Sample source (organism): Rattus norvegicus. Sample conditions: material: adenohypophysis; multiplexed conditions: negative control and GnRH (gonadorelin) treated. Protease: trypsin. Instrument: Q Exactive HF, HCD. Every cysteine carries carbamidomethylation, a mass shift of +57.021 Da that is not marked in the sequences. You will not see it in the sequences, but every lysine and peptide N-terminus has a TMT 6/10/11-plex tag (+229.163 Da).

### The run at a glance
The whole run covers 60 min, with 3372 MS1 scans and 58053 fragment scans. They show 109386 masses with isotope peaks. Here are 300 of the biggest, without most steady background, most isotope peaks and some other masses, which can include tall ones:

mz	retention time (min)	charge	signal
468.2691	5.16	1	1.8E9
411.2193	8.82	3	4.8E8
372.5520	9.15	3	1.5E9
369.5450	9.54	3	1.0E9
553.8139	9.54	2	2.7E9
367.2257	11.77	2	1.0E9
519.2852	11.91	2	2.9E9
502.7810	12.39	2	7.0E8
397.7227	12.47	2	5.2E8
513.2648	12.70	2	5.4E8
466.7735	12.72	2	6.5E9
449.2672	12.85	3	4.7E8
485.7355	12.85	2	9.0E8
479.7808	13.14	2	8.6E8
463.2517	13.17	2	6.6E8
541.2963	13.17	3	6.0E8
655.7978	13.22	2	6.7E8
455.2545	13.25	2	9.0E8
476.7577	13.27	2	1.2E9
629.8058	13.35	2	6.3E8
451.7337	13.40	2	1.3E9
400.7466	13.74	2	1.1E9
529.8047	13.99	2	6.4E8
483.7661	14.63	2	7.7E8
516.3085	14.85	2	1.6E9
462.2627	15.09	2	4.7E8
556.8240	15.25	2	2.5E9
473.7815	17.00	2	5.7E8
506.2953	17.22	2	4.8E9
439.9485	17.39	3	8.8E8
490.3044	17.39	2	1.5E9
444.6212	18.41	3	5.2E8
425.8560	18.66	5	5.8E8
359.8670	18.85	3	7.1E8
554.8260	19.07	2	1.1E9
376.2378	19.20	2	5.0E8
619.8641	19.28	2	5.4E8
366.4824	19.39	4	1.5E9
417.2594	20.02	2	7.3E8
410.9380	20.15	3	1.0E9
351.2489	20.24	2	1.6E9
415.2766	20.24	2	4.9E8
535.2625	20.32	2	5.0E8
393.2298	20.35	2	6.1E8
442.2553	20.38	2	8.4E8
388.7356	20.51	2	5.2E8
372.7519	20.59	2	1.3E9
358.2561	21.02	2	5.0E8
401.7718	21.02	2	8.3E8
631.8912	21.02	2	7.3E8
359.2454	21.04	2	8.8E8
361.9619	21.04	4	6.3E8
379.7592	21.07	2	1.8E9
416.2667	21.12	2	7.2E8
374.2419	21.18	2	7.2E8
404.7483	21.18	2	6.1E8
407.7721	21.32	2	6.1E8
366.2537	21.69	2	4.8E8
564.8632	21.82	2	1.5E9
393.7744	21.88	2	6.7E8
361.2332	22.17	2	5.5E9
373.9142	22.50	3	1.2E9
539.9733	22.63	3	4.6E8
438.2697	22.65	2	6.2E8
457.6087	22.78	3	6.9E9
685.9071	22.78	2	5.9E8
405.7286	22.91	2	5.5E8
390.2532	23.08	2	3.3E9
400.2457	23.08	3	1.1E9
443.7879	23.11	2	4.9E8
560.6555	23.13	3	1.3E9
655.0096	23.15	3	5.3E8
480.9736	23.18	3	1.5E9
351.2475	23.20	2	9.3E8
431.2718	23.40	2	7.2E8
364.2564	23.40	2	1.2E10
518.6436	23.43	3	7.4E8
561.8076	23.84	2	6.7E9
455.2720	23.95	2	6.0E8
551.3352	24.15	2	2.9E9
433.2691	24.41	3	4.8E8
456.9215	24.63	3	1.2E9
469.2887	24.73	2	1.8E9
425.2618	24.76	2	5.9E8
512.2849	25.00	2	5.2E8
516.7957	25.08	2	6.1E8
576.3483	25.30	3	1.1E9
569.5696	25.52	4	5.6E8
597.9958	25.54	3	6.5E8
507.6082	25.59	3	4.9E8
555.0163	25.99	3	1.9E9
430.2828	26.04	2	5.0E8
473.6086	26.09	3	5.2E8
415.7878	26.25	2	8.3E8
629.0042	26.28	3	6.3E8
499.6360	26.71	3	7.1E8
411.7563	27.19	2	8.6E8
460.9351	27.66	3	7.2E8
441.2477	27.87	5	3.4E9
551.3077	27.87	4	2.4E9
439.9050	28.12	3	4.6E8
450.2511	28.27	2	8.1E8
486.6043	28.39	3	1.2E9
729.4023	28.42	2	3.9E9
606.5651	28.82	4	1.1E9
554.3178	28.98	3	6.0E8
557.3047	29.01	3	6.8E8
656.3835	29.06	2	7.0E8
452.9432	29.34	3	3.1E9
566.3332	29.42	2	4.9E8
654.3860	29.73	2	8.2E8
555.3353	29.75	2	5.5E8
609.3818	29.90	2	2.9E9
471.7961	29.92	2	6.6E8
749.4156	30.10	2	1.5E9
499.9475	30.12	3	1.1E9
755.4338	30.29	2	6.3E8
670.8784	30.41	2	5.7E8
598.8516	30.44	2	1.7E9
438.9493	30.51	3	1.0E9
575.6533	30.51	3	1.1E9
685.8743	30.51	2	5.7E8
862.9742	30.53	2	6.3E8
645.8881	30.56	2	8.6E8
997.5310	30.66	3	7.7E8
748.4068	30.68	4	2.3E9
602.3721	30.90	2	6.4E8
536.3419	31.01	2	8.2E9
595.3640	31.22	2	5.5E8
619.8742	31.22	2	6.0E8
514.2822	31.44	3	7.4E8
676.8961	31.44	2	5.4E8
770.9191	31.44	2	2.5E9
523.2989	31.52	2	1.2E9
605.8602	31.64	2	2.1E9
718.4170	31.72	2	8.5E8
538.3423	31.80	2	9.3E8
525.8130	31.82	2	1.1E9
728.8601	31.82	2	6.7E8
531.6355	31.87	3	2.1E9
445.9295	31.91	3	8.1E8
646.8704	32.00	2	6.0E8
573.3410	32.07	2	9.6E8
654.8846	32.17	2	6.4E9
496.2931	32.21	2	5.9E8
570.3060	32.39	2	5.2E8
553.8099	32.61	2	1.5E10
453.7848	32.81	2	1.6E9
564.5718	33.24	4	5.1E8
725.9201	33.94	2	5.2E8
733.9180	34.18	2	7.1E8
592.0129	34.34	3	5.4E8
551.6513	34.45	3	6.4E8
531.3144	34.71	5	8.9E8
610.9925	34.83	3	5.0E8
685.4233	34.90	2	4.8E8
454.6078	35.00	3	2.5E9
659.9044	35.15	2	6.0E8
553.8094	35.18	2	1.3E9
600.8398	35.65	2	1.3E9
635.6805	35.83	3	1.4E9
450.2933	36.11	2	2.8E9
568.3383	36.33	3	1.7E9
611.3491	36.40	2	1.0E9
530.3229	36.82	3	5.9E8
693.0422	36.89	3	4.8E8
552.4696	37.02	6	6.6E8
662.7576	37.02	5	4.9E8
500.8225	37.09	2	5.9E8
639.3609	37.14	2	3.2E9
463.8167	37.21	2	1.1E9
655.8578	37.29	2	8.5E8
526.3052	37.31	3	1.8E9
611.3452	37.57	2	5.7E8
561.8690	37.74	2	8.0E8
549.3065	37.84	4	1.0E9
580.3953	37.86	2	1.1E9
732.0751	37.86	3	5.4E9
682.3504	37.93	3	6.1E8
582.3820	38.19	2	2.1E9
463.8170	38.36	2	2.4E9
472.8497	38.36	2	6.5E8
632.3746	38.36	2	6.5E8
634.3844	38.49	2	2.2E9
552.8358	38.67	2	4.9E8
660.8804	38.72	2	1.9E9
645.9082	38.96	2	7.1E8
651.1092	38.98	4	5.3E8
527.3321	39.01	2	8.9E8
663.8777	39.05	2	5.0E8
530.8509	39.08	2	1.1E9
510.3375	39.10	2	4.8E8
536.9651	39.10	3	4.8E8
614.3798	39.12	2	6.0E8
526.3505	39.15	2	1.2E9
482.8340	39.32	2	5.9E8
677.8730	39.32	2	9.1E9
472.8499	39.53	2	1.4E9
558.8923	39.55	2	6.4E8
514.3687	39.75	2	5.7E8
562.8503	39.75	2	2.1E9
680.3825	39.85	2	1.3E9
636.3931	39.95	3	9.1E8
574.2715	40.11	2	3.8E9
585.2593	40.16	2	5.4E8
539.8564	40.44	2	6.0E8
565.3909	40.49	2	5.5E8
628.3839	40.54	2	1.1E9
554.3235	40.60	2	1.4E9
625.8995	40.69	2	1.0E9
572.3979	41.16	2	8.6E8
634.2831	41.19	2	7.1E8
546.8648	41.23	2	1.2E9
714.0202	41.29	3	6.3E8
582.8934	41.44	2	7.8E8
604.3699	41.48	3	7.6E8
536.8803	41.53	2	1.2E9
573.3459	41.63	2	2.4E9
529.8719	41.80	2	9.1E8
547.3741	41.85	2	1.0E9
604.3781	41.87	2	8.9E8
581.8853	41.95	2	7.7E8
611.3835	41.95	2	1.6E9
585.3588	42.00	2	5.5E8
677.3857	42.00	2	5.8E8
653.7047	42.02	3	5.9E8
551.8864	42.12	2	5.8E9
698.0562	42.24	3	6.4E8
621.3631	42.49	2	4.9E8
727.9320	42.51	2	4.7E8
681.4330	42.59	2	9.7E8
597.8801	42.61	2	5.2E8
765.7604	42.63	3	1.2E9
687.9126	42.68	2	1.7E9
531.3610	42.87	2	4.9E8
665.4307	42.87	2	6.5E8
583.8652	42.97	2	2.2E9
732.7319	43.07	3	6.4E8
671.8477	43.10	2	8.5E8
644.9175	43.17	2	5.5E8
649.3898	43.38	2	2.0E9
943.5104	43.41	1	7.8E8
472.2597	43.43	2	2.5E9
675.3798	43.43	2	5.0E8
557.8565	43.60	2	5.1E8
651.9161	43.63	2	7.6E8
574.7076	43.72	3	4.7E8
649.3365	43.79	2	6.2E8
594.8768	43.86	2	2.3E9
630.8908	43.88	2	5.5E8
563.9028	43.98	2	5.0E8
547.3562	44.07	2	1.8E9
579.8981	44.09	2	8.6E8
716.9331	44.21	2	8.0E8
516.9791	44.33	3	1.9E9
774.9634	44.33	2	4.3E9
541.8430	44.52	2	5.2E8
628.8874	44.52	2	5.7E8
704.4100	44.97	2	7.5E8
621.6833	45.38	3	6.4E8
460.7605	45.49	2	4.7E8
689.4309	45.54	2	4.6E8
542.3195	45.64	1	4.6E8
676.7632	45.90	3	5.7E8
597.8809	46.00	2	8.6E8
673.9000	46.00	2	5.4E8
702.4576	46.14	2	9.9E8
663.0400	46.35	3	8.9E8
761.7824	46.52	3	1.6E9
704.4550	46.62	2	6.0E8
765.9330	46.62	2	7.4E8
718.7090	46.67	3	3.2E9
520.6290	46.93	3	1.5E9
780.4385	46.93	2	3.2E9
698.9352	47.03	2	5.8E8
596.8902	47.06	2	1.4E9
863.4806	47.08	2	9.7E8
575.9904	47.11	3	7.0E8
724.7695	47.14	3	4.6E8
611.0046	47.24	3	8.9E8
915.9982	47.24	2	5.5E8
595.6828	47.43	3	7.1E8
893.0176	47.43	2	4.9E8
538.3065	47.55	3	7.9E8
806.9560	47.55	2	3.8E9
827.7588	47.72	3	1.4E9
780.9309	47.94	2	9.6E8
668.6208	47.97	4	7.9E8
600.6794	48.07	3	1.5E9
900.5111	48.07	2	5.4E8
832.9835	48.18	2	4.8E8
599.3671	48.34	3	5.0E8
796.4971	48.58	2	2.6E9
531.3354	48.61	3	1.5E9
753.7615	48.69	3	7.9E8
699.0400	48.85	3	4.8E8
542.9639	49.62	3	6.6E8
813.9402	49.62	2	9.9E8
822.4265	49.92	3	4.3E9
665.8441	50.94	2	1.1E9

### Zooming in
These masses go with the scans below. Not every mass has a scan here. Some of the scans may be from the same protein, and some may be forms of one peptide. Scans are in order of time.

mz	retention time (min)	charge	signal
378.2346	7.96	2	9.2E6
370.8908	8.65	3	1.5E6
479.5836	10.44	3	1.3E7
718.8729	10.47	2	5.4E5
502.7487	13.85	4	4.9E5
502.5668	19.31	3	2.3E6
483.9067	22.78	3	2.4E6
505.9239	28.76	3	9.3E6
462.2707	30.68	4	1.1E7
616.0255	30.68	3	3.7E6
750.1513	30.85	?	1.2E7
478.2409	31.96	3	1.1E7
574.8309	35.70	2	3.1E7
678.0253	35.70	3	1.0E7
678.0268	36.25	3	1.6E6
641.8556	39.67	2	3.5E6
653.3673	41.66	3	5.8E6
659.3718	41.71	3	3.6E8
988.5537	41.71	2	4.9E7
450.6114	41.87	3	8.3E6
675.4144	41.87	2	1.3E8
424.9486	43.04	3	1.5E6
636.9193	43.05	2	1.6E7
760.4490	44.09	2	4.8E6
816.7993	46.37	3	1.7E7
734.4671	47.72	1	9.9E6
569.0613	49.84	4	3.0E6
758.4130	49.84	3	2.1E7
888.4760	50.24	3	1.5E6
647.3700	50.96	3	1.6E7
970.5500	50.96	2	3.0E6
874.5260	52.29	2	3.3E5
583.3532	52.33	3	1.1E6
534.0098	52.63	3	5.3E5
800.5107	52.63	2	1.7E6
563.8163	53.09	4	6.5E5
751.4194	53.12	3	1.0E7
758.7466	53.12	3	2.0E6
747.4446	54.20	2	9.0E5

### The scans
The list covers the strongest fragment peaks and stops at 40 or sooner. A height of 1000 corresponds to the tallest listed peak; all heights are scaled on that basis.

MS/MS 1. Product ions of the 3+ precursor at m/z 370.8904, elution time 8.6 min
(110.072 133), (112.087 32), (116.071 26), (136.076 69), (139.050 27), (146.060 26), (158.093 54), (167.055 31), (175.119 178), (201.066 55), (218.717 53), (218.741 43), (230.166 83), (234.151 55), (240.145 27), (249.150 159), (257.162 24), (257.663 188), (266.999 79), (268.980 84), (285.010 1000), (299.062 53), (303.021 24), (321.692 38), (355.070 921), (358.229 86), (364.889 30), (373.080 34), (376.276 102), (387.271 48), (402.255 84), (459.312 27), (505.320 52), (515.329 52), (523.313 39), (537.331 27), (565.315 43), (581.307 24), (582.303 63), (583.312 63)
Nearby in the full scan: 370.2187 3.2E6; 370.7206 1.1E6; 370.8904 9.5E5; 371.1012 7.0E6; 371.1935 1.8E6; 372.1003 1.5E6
Likeliest peptide: QHTQIVR
Confidence: 0.85
Lower-ranked matches: TYTQLVR via the M+1 peak [0.05]
From: E3 ubiquitin-protein ligase MIB1 (Mib1, D3ZUV2)
Peaks accounted for, taking the likeliest candidate:
110.072	imm H
112.087	imm R-NH3
158.093	y(1)-NH3
175.119	y(1)
257.162	y(2)-NH3
358.229	b(1)
364.889	precursor-H2O+++
387.271	y(3)
515.329	y(4)

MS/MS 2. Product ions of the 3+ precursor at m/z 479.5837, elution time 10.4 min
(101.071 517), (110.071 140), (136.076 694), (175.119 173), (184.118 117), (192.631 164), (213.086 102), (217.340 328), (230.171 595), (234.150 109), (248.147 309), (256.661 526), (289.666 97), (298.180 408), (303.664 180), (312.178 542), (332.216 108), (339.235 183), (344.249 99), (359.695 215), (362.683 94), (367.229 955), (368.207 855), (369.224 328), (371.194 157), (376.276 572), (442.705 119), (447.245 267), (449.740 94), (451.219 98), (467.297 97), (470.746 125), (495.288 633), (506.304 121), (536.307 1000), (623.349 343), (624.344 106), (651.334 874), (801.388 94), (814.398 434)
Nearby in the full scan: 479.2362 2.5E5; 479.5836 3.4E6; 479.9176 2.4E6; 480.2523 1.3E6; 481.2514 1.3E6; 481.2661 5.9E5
Likeliest peptide: HQQYDCK
Confidence: 0.99
From: Active breakpoint cluster region-related protein (Abr, A0A0G2JTR4)
Peaks accounted for:
101.071	imm Q
110.071	imm H
136.076	imm Y
184.118	b(1)++
230.171	tag ion
248.147	b(2)++
303.664	b(3)-NH3++
312.178	b(3)++
339.235	a(1)
367.229	b(1)
376.276	y(1)
442.705	b(5)-NH3++
451.219	b(5)++
467.297	a(2)
495.288	b(2)
536.307	y(2)
623.349	b(3)
651.334	y(3)
814.398	y(4)

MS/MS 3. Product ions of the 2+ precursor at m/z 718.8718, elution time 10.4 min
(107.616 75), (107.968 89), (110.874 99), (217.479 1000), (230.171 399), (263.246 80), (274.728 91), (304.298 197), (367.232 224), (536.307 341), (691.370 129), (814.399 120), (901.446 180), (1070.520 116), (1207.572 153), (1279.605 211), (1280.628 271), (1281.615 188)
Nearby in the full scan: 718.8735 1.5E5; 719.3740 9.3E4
The same neutral mass as scan 2, in a different charge state and at about the same time. Shared peaks include scan 2's b(1), y(2) and y(4).
Likeliest peptide: HQQYDCK
Confidence: 0.95
From: Active breakpoint cluster region-related protein (Abr, A0A0G2JTR4)
Peaks accounted for:
230.171	tag ion
367.232	b(1)
536.307	y(2)
814.399	y(4)
901.446	b(5)
1070.520	y(6)

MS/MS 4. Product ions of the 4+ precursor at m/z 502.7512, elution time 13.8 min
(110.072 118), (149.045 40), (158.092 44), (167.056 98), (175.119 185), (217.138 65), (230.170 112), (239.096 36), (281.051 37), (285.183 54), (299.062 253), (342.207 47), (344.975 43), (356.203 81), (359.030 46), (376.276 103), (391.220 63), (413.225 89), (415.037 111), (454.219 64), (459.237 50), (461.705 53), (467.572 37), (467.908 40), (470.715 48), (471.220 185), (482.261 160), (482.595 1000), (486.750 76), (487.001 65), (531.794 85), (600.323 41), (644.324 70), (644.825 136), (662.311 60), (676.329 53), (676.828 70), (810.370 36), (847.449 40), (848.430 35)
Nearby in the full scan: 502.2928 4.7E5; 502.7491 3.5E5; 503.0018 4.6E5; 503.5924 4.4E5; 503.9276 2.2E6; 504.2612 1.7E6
Likeliest peptide: EKWCHM[Oxidation]TQEER
Confidence: 0.90
From: SBF1/SBF2 domain-containing protein (6430548M08Rikl, A6IZL7)
Peaks accounted for:
110.072	imm H
158.092	y(1)-NH3
175.119	y(1)
230.170	tag ion
486.750	precursor-CH4SO++++
487.001	precursor-CH4SO++++ M+1
531.794	b(4)++
600.323	b(5)++
662.311	y(5)

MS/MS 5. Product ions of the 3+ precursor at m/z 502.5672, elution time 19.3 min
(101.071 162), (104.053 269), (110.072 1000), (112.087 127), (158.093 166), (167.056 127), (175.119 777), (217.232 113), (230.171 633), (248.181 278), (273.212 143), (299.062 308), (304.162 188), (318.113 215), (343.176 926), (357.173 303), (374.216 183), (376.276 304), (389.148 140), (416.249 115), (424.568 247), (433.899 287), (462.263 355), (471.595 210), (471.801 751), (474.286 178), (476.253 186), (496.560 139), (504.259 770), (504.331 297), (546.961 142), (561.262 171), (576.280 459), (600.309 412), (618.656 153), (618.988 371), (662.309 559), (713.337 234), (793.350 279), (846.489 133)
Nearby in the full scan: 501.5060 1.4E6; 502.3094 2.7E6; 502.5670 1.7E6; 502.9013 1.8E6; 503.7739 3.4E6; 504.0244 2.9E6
Likeliest peptide: WCHMTQEER
Confidence: 0.99
From: SBF1/SBF2 domain-containing protein (6430548M08Rikl, A6IZL7)
Peaks accounted for:
101.071	imm Q
104.053	imm M
110.072	imm H
112.087	imm R-NH3
158.093	y(1)-NH3
175.119	y(1)
230.171	tag ion
304.162	y(2)
357.173	b(3)++
416.249	b(1)
496.560	precursor-H2O+++
561.262	y(4)
576.280	b(2)
662.309	y(5)
713.337	b(3)
793.350	y(6)

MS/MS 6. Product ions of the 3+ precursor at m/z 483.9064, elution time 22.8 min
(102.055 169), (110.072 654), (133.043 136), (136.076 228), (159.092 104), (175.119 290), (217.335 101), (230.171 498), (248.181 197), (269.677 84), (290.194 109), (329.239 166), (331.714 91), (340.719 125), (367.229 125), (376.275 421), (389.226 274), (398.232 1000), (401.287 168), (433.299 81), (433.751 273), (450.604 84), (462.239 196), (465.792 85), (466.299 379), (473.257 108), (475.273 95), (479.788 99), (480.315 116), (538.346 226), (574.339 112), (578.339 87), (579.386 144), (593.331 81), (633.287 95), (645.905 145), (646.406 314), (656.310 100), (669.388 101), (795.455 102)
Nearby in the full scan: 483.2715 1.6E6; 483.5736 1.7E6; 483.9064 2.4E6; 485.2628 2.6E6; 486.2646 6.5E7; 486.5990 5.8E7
Likeliest peptide: ENCM[Oxidation]MHLLR via the M+1 peak
Confidence: 0.95
From: Active breakpoint cluster region-related protein (Abr, A0A0G2JTR4)
Peaks accounted for:
102.055	imm E
110.072	imm H
133.043	imm C(cam)
175.119	y(1)
230.171	tag ion
269.677	y(4)++
401.287	y(3)
462.239	precursor-CH4SO+++
473.257	b(2)
538.346	y(4)
633.287	b(3)
669.388	y(5)

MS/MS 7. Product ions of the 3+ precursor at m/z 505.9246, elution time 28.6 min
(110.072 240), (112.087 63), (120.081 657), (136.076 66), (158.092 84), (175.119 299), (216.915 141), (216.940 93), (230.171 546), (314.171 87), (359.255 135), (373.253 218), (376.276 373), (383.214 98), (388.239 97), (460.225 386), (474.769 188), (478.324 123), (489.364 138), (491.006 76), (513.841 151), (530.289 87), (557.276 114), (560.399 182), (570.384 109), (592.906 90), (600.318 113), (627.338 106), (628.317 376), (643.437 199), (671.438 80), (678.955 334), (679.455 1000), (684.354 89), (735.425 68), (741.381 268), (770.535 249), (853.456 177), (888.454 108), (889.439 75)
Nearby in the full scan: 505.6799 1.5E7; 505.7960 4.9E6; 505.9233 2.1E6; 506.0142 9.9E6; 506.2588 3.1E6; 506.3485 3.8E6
Likeliest peptide: DDPAFGGPFHAR
Confidence: 0.99
From: Mitochondrial outer membrane protein SLC25A46 (Slc25a46, Q5EB62)
Peaks accounted for:
110.072	imm H
112.087	imm R-NH3
120.081	imm F
158.092	y(1)-NH3
175.119	y(1)
230.171	tag ion
314.171	y(5)++
383.214	y(3)
460.225	b(2)
530.289	y(4)
557.276	b(3)
600.318	a(4)
627.338	y(5)
628.317	b(4)
684.354	y(6)
741.381	y(7)
888.454	y(8)
889.439	b(7)

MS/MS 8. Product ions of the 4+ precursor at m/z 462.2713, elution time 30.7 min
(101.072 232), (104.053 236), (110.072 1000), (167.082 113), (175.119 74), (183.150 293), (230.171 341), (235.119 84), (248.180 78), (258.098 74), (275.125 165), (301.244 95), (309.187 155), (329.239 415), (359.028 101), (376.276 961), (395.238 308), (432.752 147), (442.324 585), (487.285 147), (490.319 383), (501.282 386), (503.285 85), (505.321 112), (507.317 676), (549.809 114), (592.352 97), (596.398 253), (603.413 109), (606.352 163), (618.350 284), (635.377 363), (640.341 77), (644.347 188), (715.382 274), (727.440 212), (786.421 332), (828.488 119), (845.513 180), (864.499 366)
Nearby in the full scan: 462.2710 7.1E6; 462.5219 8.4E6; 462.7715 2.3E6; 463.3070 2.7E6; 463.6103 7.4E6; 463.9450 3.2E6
Likeliest peptide: VLPGMHHPIQMK
Confidence: 0.99
From: CUGBP Elav-like family member 1 (Celf1, Q4QQT3)
Peaks accounted for:
101.072	imm Q
104.053	imm M
110.072	imm H
230.171	tag ion
235.119	int HP
275.125	int HH
301.244	a(1)
329.239	b(1)
376.276	y(1)
432.752	b(6)++
442.324	b(2)
501.282	b(7)++
507.317	y(2)
549.809	b(8)++
596.398	b(4)
606.352	b(9)++
618.350	y(3)-NH3
635.377	y(3)
727.440	b(5)
828.488	y(5)-NH3
845.513	y(5)
864.499	b(6)

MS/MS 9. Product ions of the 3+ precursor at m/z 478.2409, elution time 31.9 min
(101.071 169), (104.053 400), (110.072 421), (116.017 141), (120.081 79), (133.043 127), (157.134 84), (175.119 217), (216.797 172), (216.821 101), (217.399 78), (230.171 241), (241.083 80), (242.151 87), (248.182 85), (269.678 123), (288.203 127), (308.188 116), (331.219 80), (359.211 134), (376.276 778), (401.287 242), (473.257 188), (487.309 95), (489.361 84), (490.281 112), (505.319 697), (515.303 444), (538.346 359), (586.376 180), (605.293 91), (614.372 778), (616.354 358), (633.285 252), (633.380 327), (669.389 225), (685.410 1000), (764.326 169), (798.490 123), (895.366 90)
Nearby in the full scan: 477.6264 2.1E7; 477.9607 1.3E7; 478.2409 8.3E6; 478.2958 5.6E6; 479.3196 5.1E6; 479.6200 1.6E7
Likeliest peptide: ENCMMHLLR
Confidence: 0.99
From: Active breakpoint cluster region-related protein (Abr, A0A0G2JTR4)
Peaks accounted for:
104.053	imm M
110.072	imm H
133.043	imm C(cam)
175.119	y(1)
230.171	tag ion
269.678	y(4)++
288.203	y(2)
331.219	a(1)
359.211	b(1)
401.287	y(3)
473.257	b(2)
538.346	y(4)
605.293	a(3)
633.285	b(3)
669.389	y(5)
764.326	b(4)
895.366	b(5)

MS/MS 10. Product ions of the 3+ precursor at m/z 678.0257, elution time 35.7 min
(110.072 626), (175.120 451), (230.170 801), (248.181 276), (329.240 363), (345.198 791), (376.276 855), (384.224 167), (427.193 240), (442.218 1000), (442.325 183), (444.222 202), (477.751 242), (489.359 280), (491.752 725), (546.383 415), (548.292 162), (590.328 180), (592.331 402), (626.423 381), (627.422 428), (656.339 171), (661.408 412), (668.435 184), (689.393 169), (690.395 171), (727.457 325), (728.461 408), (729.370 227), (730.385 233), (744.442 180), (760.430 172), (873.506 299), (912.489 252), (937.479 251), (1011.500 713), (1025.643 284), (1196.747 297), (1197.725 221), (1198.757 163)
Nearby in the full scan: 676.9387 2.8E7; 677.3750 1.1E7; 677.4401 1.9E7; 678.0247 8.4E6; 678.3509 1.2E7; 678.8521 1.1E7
Likeliest peptide: NWHTDVIEM[Oxidation]N[Deamidated]GIK
Confidence: 0.99
From: Active breakpoint cluster region-related protein (Abr, A0A0G2JTR4)
Peaks accounted for:
110.072	imm H
230.170	tag ion
376.276	y(1)
442.218	b(5)++
489.359	y(2)
491.752	b(6)++
546.383	y(3)
548.292	b(7)++
661.408	y(4)
744.442	y(5)-CH4SO
937.479	y(6)

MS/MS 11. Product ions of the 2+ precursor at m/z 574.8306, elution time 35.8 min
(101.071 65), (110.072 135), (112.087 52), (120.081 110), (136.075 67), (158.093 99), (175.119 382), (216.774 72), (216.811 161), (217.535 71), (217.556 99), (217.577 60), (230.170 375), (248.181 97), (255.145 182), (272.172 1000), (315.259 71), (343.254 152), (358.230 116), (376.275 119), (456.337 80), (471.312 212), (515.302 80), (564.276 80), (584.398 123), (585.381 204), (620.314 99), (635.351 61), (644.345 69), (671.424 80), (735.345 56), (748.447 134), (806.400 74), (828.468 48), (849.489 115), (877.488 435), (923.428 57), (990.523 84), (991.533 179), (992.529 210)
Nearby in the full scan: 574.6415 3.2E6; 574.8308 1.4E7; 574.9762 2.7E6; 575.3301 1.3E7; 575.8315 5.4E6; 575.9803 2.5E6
Likeliest peptide: LLEYEPR
Confidence: 0.99
From: Vacuolar protein sorting-associated protein 16 homolog (Vps16, A6HQ90)
Peaks accounted for:
112.087	imm R-NH3
136.075	imm Y
158.093	y(1)-NH3
175.119	y(1)
230.170	tag ion
255.145	y(2)-NH3
272.172	y(2)
315.259	a(1)
343.254	b(1)
456.337	b(2)
564.276	y(4)
585.381	b(3)
748.447	b(4)
806.400	y(6)
849.489	a(5)
877.488	b(5)

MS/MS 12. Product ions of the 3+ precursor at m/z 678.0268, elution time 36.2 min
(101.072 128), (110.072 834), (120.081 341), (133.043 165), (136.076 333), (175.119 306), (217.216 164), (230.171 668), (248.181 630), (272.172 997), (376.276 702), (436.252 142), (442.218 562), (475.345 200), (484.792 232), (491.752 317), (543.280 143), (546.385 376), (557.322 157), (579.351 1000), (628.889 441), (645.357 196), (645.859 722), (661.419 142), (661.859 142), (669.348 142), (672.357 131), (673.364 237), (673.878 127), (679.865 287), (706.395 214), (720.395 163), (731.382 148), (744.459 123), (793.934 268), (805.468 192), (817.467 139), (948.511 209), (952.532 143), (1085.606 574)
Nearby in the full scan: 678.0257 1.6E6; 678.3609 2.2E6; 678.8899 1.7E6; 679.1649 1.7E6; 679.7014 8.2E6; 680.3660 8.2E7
Likeliest peptide: unassigned

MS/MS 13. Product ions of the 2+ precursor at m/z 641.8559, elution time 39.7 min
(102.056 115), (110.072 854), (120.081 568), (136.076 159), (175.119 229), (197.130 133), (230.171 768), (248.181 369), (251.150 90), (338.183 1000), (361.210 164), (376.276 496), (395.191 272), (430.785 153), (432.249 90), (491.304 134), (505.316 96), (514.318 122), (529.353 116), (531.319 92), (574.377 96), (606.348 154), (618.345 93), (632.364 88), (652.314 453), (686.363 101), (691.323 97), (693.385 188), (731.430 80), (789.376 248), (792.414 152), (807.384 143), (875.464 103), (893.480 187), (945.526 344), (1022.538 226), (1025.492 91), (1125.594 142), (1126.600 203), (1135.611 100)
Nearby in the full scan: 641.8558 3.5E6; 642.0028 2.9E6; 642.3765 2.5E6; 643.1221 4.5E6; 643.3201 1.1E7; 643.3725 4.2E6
Likeliest peptide: MAVSIVDYR
Confidence: 0.99
From: Endonuclease/exonuclease/phosphatase family domain-containing protein 1 (Eepd1, Q5XI74)
Peaks accounted for:
136.076	imm Y
175.119	y(1)
230.171	tag ion
338.183	y(2)
361.210	b(1)
432.249	b(2)
531.319	b(3)
618.345	b(4)
731.430	b(5)
945.526	b(7)

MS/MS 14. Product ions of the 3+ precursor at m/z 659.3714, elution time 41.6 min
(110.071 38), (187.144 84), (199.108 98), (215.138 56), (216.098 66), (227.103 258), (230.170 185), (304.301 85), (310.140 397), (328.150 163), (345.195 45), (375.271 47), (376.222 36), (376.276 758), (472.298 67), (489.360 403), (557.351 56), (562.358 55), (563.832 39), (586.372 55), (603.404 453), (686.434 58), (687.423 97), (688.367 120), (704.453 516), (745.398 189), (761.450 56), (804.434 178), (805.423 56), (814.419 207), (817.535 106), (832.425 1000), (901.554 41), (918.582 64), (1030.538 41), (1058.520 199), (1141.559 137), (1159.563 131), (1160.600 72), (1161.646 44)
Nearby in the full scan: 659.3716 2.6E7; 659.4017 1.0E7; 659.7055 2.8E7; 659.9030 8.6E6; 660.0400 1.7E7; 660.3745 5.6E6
Likeliest peptide: LESEGSPETLTNLK
Confidence: 0.99
From: Very-long-chain (3R)-3-hydroxyacyl-CoA dehydratase (Hacd3, A6J5D7)
Peaks accounted for:
187.144	int TL-CO
199.108	int PE-CO
215.138	int TL
216.098	int TN
227.103	int PE
230.170	tag ion
310.140	int PET-H2O
328.150	int PET
376.276	y(1)
472.298	b(2)
489.360	y(2)
563.832	y(8)-H2O++
586.372	y(3)-NH3
603.404	y(3)
686.434	y(4)-H2O
687.423	y(4)-NH3
688.367	b(4)
704.453	y(4)
745.398	b(5)
804.434	a(6)
814.419	b(6)-H2O
817.535	y(5)
832.425	b(6)
901.554	y(6)-NH3
918.582	y(6)
1058.520	b(8)
1141.559	b(9)-H2O
1159.563	b(9)

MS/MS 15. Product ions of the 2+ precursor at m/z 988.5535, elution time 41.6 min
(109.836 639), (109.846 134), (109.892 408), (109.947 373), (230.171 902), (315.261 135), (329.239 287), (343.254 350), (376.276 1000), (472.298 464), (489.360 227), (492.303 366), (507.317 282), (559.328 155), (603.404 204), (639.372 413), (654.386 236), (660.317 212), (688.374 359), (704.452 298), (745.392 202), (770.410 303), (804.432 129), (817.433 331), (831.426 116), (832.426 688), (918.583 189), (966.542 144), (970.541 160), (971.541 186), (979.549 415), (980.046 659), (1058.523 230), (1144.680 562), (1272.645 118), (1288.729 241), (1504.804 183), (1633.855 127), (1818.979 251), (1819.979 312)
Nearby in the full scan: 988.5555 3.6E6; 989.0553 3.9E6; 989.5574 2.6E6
Same neutral mass as scan 14, at another charge and at about the same time. Recurring here: scan 14's b(5), b(6), b(8), y(1), y(2), y(3), y(4) and y(6).
Likeliest peptide: LESEGSPETLTNLK
Confidence: 0.99
From: Very-long-chain (3R)-3-hydroxyacyl-CoA dehydratase (Hacd3, A6J5D7)
Peaks accounted for:
230.171	tag ion
315.261	a(1)
343.254	b(1)
376.276	y(1)
472.298	b(2)
489.360	y(2)
559.328	b(3)
603.404	y(3)
688.374	b(4)
704.452	y(4)
745.392	b(5)
804.432	a(6)
817.433	y(13)++
832.426	b(6)
918.583	y(6)
979.549	precursor-H2O++
980.046	precursor-NH3++
1058.523	b(8)
1144.680	y(8)
1272.645	b(10)
1288.729	y(10)
1504.804	y(12)
1633.855	y(13)

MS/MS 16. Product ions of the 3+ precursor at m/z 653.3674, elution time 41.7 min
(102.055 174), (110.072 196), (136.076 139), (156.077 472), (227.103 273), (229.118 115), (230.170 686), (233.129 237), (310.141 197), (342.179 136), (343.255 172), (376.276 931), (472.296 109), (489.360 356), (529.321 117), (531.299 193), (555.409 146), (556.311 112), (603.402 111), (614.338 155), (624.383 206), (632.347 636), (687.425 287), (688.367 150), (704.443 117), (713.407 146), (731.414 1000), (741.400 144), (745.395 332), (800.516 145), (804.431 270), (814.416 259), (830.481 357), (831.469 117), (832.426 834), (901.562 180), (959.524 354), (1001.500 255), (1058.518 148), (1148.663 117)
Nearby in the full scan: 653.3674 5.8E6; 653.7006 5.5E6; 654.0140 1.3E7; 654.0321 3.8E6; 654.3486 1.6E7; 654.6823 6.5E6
Relative to scan 14, the neutral mass is about 18.01 Da lighter. The peaks in common include that scan's b(4), b(5), b(6), b(8), y(1), y(2), y(3) and y(4).
Likeliest peptide: LESEGSPET[Dehydrated]LTNLK
Confidence: 0.85
From: Very-long-chain (3R)-3-hydroxyacyl-CoA dehydratase (Hacd3, A6J5D7)
Peaks accounted for:
102.055	imm E
230.170	tag ion
310.141	int PET[Dehydrated]
343.255	b(1)
376.276	y(1)
472.296	b(2)
489.360	y(2)
603.402	y(3)
687.425	y(4)-NH3
688.367	b(4)
704.443	y(4)
745.395	b(5)
804.431	a(6)
814.416	b(6)-H2O
832.426	b(6)
1058.518	b(8)

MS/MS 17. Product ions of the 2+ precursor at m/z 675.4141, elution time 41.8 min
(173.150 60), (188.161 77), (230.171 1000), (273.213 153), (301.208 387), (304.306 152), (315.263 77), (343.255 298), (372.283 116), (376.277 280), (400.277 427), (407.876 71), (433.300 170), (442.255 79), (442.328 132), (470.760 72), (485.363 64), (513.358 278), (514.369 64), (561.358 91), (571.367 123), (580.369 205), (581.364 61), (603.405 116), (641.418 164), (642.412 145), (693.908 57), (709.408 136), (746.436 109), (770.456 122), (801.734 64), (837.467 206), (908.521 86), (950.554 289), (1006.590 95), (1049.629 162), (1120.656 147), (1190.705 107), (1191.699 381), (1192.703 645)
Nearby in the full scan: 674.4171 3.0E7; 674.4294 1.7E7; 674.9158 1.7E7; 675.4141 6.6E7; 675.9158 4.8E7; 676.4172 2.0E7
Likeliest peptide: AVLQEFGK
Confidence: 0.99
From: Dehydrogenase/reductase 7 (Dhrs7, D4A0T8)
Peaks accounted for:
230.171	tag ion
273.213	a(1)
301.208	b(1)
372.283	a(2)
376.277	y(1)
400.277	b(2)
433.300	y(2)
485.363	a(3)
513.358	b(3)
580.369	y(3)
641.418	b(4)
709.408	y(4)
770.456	b(5)
837.467	y(5)
950.554	y(6)
1049.629	y(7)

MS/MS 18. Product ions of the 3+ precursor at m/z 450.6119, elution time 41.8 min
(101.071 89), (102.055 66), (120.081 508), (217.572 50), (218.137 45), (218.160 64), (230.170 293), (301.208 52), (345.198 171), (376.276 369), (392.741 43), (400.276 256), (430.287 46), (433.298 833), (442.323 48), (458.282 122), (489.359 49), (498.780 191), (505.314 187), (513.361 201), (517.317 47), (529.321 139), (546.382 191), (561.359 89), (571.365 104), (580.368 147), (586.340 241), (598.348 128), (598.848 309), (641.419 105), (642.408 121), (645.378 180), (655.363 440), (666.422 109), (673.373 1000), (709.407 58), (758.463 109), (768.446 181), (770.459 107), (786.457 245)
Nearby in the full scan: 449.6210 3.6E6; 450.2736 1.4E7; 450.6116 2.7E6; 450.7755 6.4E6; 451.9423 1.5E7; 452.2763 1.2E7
The same neutral mass as scan 17, at another charge and at about the same time. Recurring here: scan 17's b(2), b(3), b(4), b(5), y(1), y(2), y(3) and y(4).
Likeliest peptide: AVLQEFGK
Confidence: 0.99
From: Dehydrogenase/reductase 7 (Dhrs7, D4A0T8)
Peaks accounted for:
101.071	imm Q
102.055	imm E
120.081	imm F
230.170	tag ion
301.208	b(1)
376.276	y(1)
400.276	b(2)
433.298	y(2)
513.361	b(3)
580.368	y(3)
641.419	b(4)
709.407	y(4)
770.459	b(5)

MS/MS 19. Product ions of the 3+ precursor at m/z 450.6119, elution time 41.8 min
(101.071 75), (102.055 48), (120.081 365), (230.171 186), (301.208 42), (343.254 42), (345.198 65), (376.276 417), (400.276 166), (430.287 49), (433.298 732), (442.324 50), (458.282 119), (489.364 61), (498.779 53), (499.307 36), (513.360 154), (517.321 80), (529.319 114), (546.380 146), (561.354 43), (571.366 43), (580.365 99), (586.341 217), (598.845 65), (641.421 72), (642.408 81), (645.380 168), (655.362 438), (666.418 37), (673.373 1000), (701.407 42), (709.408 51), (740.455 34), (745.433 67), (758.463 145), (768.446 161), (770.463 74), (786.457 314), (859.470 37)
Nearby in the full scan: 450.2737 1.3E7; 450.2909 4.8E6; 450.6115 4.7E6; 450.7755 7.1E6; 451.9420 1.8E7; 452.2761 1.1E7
Same precursor as scan 18 and at about the same time. The peaks in common include scan 18's b(2), b(3), b(4), b(5), y(1), y(2), y(3) and y(4).
Likeliest peptide: AVLQEFGK
Confidence: 0.99
From: Dehydrogenase/reductase 7 (Dhrs7, D4A0T8)
Peaks accounted for:
101.071	imm Q
102.055	imm E
120.081	imm F
230.171	tag ion
301.208	b(1)
376.276	y(1)
400.276	b(2)
433.298	y(2)
513.360	b(3)
580.365	y(3)
641.421	b(4)
709.408	y(4)
770.463	b(5)

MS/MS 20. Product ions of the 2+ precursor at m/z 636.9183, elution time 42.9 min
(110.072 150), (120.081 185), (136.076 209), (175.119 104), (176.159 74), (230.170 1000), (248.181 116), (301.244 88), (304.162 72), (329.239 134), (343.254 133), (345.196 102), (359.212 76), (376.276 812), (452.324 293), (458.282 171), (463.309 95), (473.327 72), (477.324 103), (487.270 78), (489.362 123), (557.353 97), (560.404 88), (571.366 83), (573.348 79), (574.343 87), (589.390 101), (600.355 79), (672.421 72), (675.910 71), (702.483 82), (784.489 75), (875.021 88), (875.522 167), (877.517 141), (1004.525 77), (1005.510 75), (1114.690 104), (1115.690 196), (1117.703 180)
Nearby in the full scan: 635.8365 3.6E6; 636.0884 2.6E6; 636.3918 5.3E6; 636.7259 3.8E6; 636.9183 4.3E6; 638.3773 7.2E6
Likeliest peptide: EQLLALK
Confidence: 0.35
Lower-ranked matches: EQIIALK [0.35]; EVINVLK [0.25]
From: Coiled-coil domain-containing protein 134 (Ccdc134, Q5M862), if the peptide is right
Peaks accounted for, taking the likeliest candidate:
230.170	tag ion
359.212	b(1)
376.276	y(1)
487.270	b(2)
489.362	y(2)
560.404	y(3)
600.355	b(3)
784.489	b(5)

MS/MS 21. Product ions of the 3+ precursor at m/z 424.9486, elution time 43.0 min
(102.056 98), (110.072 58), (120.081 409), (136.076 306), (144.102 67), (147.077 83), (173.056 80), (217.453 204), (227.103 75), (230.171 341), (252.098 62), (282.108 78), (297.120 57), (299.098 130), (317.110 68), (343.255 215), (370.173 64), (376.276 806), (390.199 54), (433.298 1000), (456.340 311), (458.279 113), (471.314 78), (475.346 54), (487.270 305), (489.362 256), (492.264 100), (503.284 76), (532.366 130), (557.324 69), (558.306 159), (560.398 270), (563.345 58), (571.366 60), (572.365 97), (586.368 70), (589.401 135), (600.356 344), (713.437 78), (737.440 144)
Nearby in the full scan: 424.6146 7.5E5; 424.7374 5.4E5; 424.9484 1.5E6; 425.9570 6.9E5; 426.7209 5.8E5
Likeliest peptide: LLQEALK
Confidence: 0.45
Lower-ranked matches: LLEQALK [0.20]; EQLLALK [0.10]; EQIIALK [0.10]
Peaks accounted for, taking the likeliest candidate:
102.056	imm E
230.171	tag ion
343.255	b(1)
376.276	y(1)
456.340	b(2)
489.362	y(2)
560.398	y(3)
713.437	b(4)

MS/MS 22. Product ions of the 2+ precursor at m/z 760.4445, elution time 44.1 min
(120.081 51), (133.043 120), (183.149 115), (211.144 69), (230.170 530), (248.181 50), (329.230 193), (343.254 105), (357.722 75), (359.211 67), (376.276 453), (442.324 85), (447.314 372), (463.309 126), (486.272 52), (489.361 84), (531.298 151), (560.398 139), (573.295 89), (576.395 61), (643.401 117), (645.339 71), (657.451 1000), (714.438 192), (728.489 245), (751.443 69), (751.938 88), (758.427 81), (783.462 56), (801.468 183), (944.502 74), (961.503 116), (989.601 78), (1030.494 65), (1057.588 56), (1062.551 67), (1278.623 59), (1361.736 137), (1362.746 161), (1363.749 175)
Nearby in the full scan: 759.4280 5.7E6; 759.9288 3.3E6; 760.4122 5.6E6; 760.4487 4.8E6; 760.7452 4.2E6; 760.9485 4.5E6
Likeliest peptide: SVDNIWISK
Confidence: 0.90
From: Endonuclease/exonuclease/phosphatase family domain-containing protein 1 (Eepd1, Q5XI74)
Peaks accounted for:
230.170	tag ion
376.276	y(1)
463.309	y(2)
531.298	b(3)
576.395	y(3)
645.339	b(4)
751.443	precursor-H2O++
751.938	precursor-NH3++
758.427	b(5)
944.502	b(6)
989.601	y(6)
1057.588	b(7)

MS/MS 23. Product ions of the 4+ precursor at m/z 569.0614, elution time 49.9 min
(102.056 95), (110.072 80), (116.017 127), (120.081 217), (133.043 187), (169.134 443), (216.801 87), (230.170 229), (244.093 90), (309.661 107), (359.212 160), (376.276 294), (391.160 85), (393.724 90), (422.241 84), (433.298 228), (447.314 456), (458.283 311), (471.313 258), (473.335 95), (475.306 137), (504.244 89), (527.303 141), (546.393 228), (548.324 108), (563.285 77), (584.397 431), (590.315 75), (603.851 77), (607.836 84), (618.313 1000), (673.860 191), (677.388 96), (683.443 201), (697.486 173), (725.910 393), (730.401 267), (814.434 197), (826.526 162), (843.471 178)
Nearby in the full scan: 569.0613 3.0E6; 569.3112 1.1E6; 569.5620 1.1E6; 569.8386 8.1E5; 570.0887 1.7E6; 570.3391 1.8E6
Likeliest peptide: EVCPVLDQFLCHVAK
Confidence: 0.99
From: Protein phosphatase 4, regulatory subunit 2 (Ppp4r2, D4A8H5)
Peaks accounted for:
102.056	imm E
110.072	imm H
120.081	imm F
133.043	imm C(cam)
230.170	tag ion
244.093	int DQ
359.212	b(1)
376.276	y(1)
391.160	int DQF
422.241	y(5)++
447.314	y(2)
458.283	b(2)
504.244	int LDQF
590.315	a(3)
607.836	y(8)-NH3++
618.313	b(3)
673.860	y(9)++
683.443	y(4)
730.401	y(10)++
814.434	b(5)
843.471	y(5)
Probable co-eluting peptide: LQLLEPFDKWDGK/4 at m/z 569.84, with y(2) 433.298, b(2) 471.313, y(3) 548.324, b(3) 584.397, b(4) 697.486, b(5) 826.526

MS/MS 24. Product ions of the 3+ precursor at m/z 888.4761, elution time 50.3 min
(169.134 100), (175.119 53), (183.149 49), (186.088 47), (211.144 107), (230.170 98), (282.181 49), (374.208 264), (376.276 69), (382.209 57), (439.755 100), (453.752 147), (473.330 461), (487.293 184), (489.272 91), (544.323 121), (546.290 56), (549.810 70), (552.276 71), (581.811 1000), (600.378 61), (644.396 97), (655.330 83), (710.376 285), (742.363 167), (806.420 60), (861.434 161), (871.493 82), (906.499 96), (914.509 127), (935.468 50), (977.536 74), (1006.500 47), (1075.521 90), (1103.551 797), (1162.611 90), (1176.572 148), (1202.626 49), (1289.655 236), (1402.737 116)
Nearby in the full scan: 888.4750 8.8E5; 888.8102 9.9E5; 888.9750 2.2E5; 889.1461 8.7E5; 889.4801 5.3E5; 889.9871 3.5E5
Likeliest peptide: YLGM[Oxidation]PVANAVISVPAEFDLQQR
Confidence: 0.99
From: Heat shock 70 kDa protein 13 (Hspa13, O35162)
Peaks accounted for:
175.119	y(1)
230.170	tag ion
382.209	int PVAN
544.323	y(4)
552.276	y(9)++
710.376	b(4)
806.420	y(6)
906.499	b(6)
935.468	y(7)
977.536	b(7)
1006.500	y(8)
1103.551	y(9)
1162.611	b(9)
1202.626	y(10)
1289.655	y(11)
1402.737	y(12)

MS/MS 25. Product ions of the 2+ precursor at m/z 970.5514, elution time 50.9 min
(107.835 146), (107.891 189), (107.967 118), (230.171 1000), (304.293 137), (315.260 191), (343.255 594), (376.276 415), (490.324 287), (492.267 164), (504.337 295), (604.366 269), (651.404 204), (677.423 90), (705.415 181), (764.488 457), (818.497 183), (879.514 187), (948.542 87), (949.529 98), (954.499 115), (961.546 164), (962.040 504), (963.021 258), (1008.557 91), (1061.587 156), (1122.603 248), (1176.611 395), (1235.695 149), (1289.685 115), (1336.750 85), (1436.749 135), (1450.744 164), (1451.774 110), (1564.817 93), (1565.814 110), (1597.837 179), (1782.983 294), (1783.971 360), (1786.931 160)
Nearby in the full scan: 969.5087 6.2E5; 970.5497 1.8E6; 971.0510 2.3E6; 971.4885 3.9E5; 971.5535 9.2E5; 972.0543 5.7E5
Likeliest peptide: LFNTLNEDLFQK
Confidence: 0.99
From: Heat shock 70 kDa protein 13 (Hspa13, O35162)
Peaks accounted for:
230.171	tag ion
315.260	a(1)
343.255	b(1)
376.276	y(1)
490.324	b(2)
504.337	y(2)
604.366	b(3)
651.404	y(3)
677.423	a(4)
705.415	b(4)
764.488	y(4)
818.497	b(5)
879.514	y(5)
961.546	precursor-H2O++
962.040	precursor-NH3++
1008.557	y(6)
1061.587	b(7)
1122.603	y(7)
1176.611	b(8)
1235.695	y(8)
1289.685	b(9)
1564.817	b(11)
1565.814	b(11) M+1
1597.837	y(11)

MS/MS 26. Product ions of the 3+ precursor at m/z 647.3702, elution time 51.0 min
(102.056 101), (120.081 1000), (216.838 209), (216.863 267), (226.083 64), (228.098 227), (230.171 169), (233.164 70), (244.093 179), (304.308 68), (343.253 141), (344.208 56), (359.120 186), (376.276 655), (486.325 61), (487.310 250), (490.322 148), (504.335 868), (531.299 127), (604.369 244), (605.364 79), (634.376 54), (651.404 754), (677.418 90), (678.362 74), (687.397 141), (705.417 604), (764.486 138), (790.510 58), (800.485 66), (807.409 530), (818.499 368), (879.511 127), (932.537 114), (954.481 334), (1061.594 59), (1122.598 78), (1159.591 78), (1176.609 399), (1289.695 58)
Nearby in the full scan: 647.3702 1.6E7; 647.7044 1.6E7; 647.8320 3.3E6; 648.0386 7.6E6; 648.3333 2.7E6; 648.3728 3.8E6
The same neutral mass as scan 25, at another charge and at about the same time. The peaks in common include scan 25's b(8), b(9), y(1), y(2), y(3), y(4), y(5) and y(7).
Likeliest peptide: LFNTLNEDLFQK
Confidence: 0.99
From: Heat shock 70 kDa protein 13 (Hspa13, O35162)
Peaks accounted for:
102.056	imm E
120.081	imm F
226.083	int NE-H2O
230.171	tag ion
244.093	int NE
343.253	b(1)
359.120	int NED
376.276	y(1)
486.325	y(2)-H2O
487.310	y(2)-NH3
490.322	b(2)
504.335	y(2)
604.369	b(3)
634.376	y(3)-NH3
651.404	y(3)
677.418	a(4)
687.397	b(4)-H2O
705.417	b(4)
764.486	y(4)
800.485	b(5)-H2O
818.499	b(5)
879.511	y(5)
932.537	b(6)
1061.594	b(7)
1122.598	y(7)
1159.591	b(8)-NH3
1176.609	b(8)
1289.695	b(9)

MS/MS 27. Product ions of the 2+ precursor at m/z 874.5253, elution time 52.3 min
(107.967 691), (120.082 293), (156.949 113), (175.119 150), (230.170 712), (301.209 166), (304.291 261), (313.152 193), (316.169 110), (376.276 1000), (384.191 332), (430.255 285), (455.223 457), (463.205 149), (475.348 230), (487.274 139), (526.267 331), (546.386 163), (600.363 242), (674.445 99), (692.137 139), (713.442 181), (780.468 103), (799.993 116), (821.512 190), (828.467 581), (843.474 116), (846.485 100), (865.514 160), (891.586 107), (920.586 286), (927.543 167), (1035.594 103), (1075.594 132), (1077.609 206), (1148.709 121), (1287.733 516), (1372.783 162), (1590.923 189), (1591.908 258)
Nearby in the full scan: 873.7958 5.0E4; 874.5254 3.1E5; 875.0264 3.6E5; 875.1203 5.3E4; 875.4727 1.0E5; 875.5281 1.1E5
Likeliest peptide: AEGLLDVFQAVK
Confidence: 0.99
From: Receptor-type tyrosine-protein phosphatase epsilon (Ptpre, B2GV87)
Peaks accounted for:
120.082	imm F
230.170	tag ion
301.209	b(1)
376.276	y(1)
430.255	b(2)
475.348	y(2)
487.274	b(3)
546.386	y(3)
600.363	b(4)
674.445	y(4)
713.442	b(5)
821.512	y(5)
828.467	b(6)
865.514	precursor-H2O++
920.586	y(6)
927.543	b(7)
1035.594	y(7)
1148.709	y(8)
1372.783	b(11)

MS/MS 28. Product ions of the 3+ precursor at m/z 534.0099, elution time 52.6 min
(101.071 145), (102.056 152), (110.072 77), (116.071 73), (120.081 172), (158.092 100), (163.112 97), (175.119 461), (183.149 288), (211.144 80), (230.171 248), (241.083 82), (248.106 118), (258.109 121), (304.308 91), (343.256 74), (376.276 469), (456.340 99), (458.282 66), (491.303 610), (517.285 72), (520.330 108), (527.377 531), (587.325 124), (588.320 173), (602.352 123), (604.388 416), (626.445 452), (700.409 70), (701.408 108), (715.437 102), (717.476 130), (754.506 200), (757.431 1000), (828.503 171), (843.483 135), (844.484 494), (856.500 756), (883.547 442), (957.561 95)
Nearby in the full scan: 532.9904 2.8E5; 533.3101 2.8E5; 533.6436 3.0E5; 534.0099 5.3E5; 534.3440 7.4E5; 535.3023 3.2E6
Likeliest peptide: LLAVQELLDK
Confidence: 0.99
From: Endonuclease/exonuclease/phosphatase family domain-containing protein 1 (Eepd1, Q5XI74)
Peaks accounted for:
101.071	imm Q
102.056	imm E
230.171	tag ion
343.256	b(1)
376.276	y(1)
456.340	b(2)
491.303	y(2)
527.377	b(3)
604.388	y(3)
626.445	b(4)
717.476	y(4)
754.506	b(5)
828.503	y(5)-H2O
883.547	b(6)

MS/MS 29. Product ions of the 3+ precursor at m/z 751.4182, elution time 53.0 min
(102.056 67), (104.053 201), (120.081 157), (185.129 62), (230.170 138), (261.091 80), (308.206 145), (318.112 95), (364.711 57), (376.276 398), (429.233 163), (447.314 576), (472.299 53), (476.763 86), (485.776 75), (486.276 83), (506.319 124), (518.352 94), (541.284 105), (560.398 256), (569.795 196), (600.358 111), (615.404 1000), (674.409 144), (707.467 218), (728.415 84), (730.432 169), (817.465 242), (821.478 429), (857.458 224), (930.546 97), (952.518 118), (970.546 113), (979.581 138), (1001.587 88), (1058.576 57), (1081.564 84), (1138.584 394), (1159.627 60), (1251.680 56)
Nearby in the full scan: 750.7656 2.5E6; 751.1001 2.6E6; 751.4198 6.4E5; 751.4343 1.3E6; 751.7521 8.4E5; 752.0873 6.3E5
Likeliest peptide: LYPAFMEGIALSDPAAK
Confidence: 0.99
From: Active breakpoint cluster region-related protein (Abr, A0A0G2JTR4)
Peaks accounted for:
102.056	imm E
104.053	imm M
120.081	imm F
185.129	int IA
230.170	tag ion
261.091	int ME
308.206	y(4)++
318.112	int MEG
376.276	y(1)
447.314	y(2)
506.319	b(2)
518.352	y(3)
615.404	y(4)
674.409	b(4)
730.432	y(5)
817.465	y(6)
821.478	b(5)
930.546	y(7)
952.518	b(6)
1001.587	y(8)
1081.564	b(7)
1138.584	b(8)
Probable co-eluting peptide: ELQQELSTLGSQFLAK/3 at m/z 750.77, with b(2) 472.299, y(3) 560.398, b(3) 600.358, y(4) 707.467, b(4) 728.415, b(5) 857.458, b(6) 970.546, y(7) 979.581

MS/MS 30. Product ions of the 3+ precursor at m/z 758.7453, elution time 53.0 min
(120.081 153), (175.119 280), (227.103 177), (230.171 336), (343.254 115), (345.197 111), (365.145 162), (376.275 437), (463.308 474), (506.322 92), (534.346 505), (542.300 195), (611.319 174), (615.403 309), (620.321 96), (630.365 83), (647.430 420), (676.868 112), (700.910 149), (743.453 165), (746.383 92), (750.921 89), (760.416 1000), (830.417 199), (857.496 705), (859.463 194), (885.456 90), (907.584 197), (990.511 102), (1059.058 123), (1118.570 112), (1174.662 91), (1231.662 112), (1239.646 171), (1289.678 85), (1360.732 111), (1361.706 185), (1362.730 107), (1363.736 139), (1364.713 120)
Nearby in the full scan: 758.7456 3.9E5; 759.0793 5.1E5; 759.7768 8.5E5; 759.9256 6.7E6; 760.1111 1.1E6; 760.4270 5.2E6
Likeliest peptide: LYPAFMEGIALSDPAAK, carrying a sodium ion in place of a proton (+21.982 Da) at an undetermined site
Confidence: 0.30
Lower-ranked matches: LSSGRASFGSRSLYGLGSSR [0.20]
From: Active breakpoint cluster region-related protein (Abr, A0A0G2JTR4), if the peptide is right
Peaks accounted for, taking the likeliest candidate:
120.081	imm F
230.171	tag ion
343.254	b(1)
376.275	y(1)
506.322	b(2)
615.403	y(4)

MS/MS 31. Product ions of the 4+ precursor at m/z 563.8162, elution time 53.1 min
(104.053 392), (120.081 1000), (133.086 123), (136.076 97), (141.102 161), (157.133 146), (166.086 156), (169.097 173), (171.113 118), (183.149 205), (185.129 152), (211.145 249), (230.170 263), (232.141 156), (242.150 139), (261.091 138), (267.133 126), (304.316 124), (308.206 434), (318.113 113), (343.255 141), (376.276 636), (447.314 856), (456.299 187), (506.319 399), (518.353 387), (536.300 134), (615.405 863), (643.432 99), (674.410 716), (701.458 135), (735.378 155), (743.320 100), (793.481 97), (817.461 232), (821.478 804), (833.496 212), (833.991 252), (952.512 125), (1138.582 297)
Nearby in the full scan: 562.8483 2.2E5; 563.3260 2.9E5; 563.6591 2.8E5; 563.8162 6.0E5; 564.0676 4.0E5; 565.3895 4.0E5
The same neutral mass as scan 29, at another charge and at about the same time. The peaks in common include scan 29's b(6), b(8), y(1), y(2), y(3), y(4), y(4)++ and y(6).
Likeliest peptide: LYPAFMEGIALSDPAAK
Confidence: 0.99
From: Active breakpoint cluster region-related protein (Abr, A0A0G2JTR4)
Peaks accounted for:
104.053	imm M
120.081	imm F
136.076	imm Y
141.102	int PA-CO
157.133	int IA-CO
169.097	int PA
171.113	int GI
185.129	int IA
230.170	tag ion
242.150	int GIA
261.091	int ME
308.206	y(4)++
318.113	int MEG
343.255	b(1)
376.276	y(1)
447.314	y(2)
506.319	b(2)
518.353	y(3)
615.405	y(4)
674.410	b(4)
793.481	a(5)
817.461	y(6)
821.478	b(5)
952.512	b(6)
1138.582	b(8)

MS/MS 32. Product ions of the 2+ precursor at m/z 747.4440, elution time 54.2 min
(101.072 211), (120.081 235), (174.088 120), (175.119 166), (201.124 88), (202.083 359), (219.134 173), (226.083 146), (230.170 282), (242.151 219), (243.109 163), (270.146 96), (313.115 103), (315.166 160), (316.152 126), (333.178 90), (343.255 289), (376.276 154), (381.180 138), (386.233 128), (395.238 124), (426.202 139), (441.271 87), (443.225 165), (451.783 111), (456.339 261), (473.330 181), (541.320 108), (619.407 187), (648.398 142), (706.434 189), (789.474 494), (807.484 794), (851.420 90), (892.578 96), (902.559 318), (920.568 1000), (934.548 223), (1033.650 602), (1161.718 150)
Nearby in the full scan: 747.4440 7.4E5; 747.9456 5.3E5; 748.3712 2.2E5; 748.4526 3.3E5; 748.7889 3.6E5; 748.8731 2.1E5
Likeliest peptide: IIYSTLLQNSI
Confidence: 0.99
From: Mitochondrial outer membrane protein SLC25A46 (Slc25a46, Q5EB62)
Peaks accounted for:
101.072	imm Q
174.088	int NS-CO
201.124	y(2)-H2O
202.083	int NS
219.134	y(2)
230.170	tag ion
242.151	int LQ
243.109	int QN
315.166	y(3)-H2O
316.152	y(3)-NH3
333.178	y(3)
343.255	b(1)
443.225	y(4)-H2O
456.339	b(2)
619.407	b(3)
706.434	b(4)
789.474	b(5)-H2O
807.484	b(5)
892.578	a(6)
902.559	b(6)-H2O
920.568	b(6)
1033.650	b(7)
1161.718	b(8)

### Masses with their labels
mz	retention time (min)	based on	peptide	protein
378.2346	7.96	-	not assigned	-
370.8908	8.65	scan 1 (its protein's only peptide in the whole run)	QHTQIVR	Mib1 (rests on one peptide)
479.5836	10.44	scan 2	HQQYDCK	Abr
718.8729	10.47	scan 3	HQQYDCK	Abr
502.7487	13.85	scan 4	EKWCHM[Oxidation]TQEER	SBF1/SBF2 domain-containing protein (A6IZL7)
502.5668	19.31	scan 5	WCHMTQEER	SBF1/SBF2 domain-containing protein (A6IZL7)
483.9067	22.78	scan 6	ENCM[Oxidation]MHLLR via the M+1 peak	Abr
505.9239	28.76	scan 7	DDPAFGGPFHAR	Slc25a46
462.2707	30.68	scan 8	VLPGMHHPIQMK	Celf1
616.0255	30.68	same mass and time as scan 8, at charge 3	VLPGMHHPIQMK	Celf1
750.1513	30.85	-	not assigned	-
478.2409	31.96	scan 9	ENCMMHLLR	Abr
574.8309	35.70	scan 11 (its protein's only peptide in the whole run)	LLEYEPR	Vps16 (rests on one peptide)
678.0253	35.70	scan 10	NWHTDVIEM[Oxidation]N[Deamidated]GIK	Abr
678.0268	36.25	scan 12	not assigned	-
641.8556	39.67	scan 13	MAVSIVDYR	Eepd1
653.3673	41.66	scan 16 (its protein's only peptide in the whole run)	LESEGSPET[Dehydrated]LTNLK	Hacd3 (rests on one peptide)
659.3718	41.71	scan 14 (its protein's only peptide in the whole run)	LESEGSPETLTNLK	Hacd3 (rests on one peptide)
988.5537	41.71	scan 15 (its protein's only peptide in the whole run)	LESEGSPETLTNLK	Hacd3 (rests on one peptide)
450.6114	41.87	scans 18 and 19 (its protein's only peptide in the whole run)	AVLQEFGK	Dhrs7 (rests on one peptide)
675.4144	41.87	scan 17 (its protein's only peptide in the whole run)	AVLQEFGK	Dhrs7 (rests on one peptide)
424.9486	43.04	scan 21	LLQEALK (only a guess)	-
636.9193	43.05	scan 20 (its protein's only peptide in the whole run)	EQLLALK (only a guess)	Ccdc134, if the peptide is right (rests on one peptide)
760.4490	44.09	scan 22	SVDNIWISK	Eepd1
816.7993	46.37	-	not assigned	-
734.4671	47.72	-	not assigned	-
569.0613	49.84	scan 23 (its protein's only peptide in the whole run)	EVCPVLDQFLCHVAK	Ppp4r2 (rests on one peptide)
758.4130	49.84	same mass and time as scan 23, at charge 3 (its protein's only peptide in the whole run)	EVCPVLDQFLCHVAK	Ppp4r2 (rests on one peptide)
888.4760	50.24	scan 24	YLGM[Oxidation]PVANAVISVPAEFDLQQR	Hspa13
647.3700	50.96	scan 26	LFNTLNEDLFQK	Hspa13
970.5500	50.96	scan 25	LFNTLNEDLFQK	Hspa13
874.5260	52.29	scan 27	AEGLLDVFQAVK	Ptpre
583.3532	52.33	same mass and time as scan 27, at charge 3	AEGLLDVFQAVK	Ptpre
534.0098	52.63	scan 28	LLAVQELLDK	Eepd1
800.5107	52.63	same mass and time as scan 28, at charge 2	LLAVQELLDK	Eepd1
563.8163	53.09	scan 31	LYPAFMEGIALSDPAAK	Abr
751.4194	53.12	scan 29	LYPAFMEGIALSDPAAK	Abr
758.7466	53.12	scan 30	LYPAFMEGIALSDPAAK and a sodium ion in place of a proton (+21.982 Da), position not fixed by the fragments (only a guess)	Abr, if the peptide is right
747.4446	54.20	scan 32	IIYSTLLQNSI	Slc25a46

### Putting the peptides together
- Scans 2, 3, 6, 9, 10, 29 and 31: 4 peptides of Active breakpoint cluster region-related protein (Abr, A0A0G2JTR4). These scans cover residues 341-347, 607-619 and 737-762 of its 859 residues. Scan 30 may belong here too.
- Scans 4 and 5: 2 peptides of SBF1/SBF2 domain-containing protein (6430548M08Rikl, A6IZL7). These scans cover residues 334-344 of its 407 residues.
- Scans 7 and 32: 2 peptides of Mitochondrial outer membrane protein SLC25A46 (Slc25a46, Q5EB62). These scans cover residues 20-31 and 408-418 of its 418 residues.
- Scans 13, 22 and 28: 3 peptides of Endonuclease/exonuclease/phosphatase family domain-containing protein 1 (Eepd1, Q5XI74). These scans cover residues 157-165, 296-305 and 488-496 of its 569 residues.
- Scans 24, 25 and 26: 2 peptides of Heat shock 70 kDa protein 13 (Hspa13, O35162). These scans cover residues 162-183 and 369-380 of its 471 residues.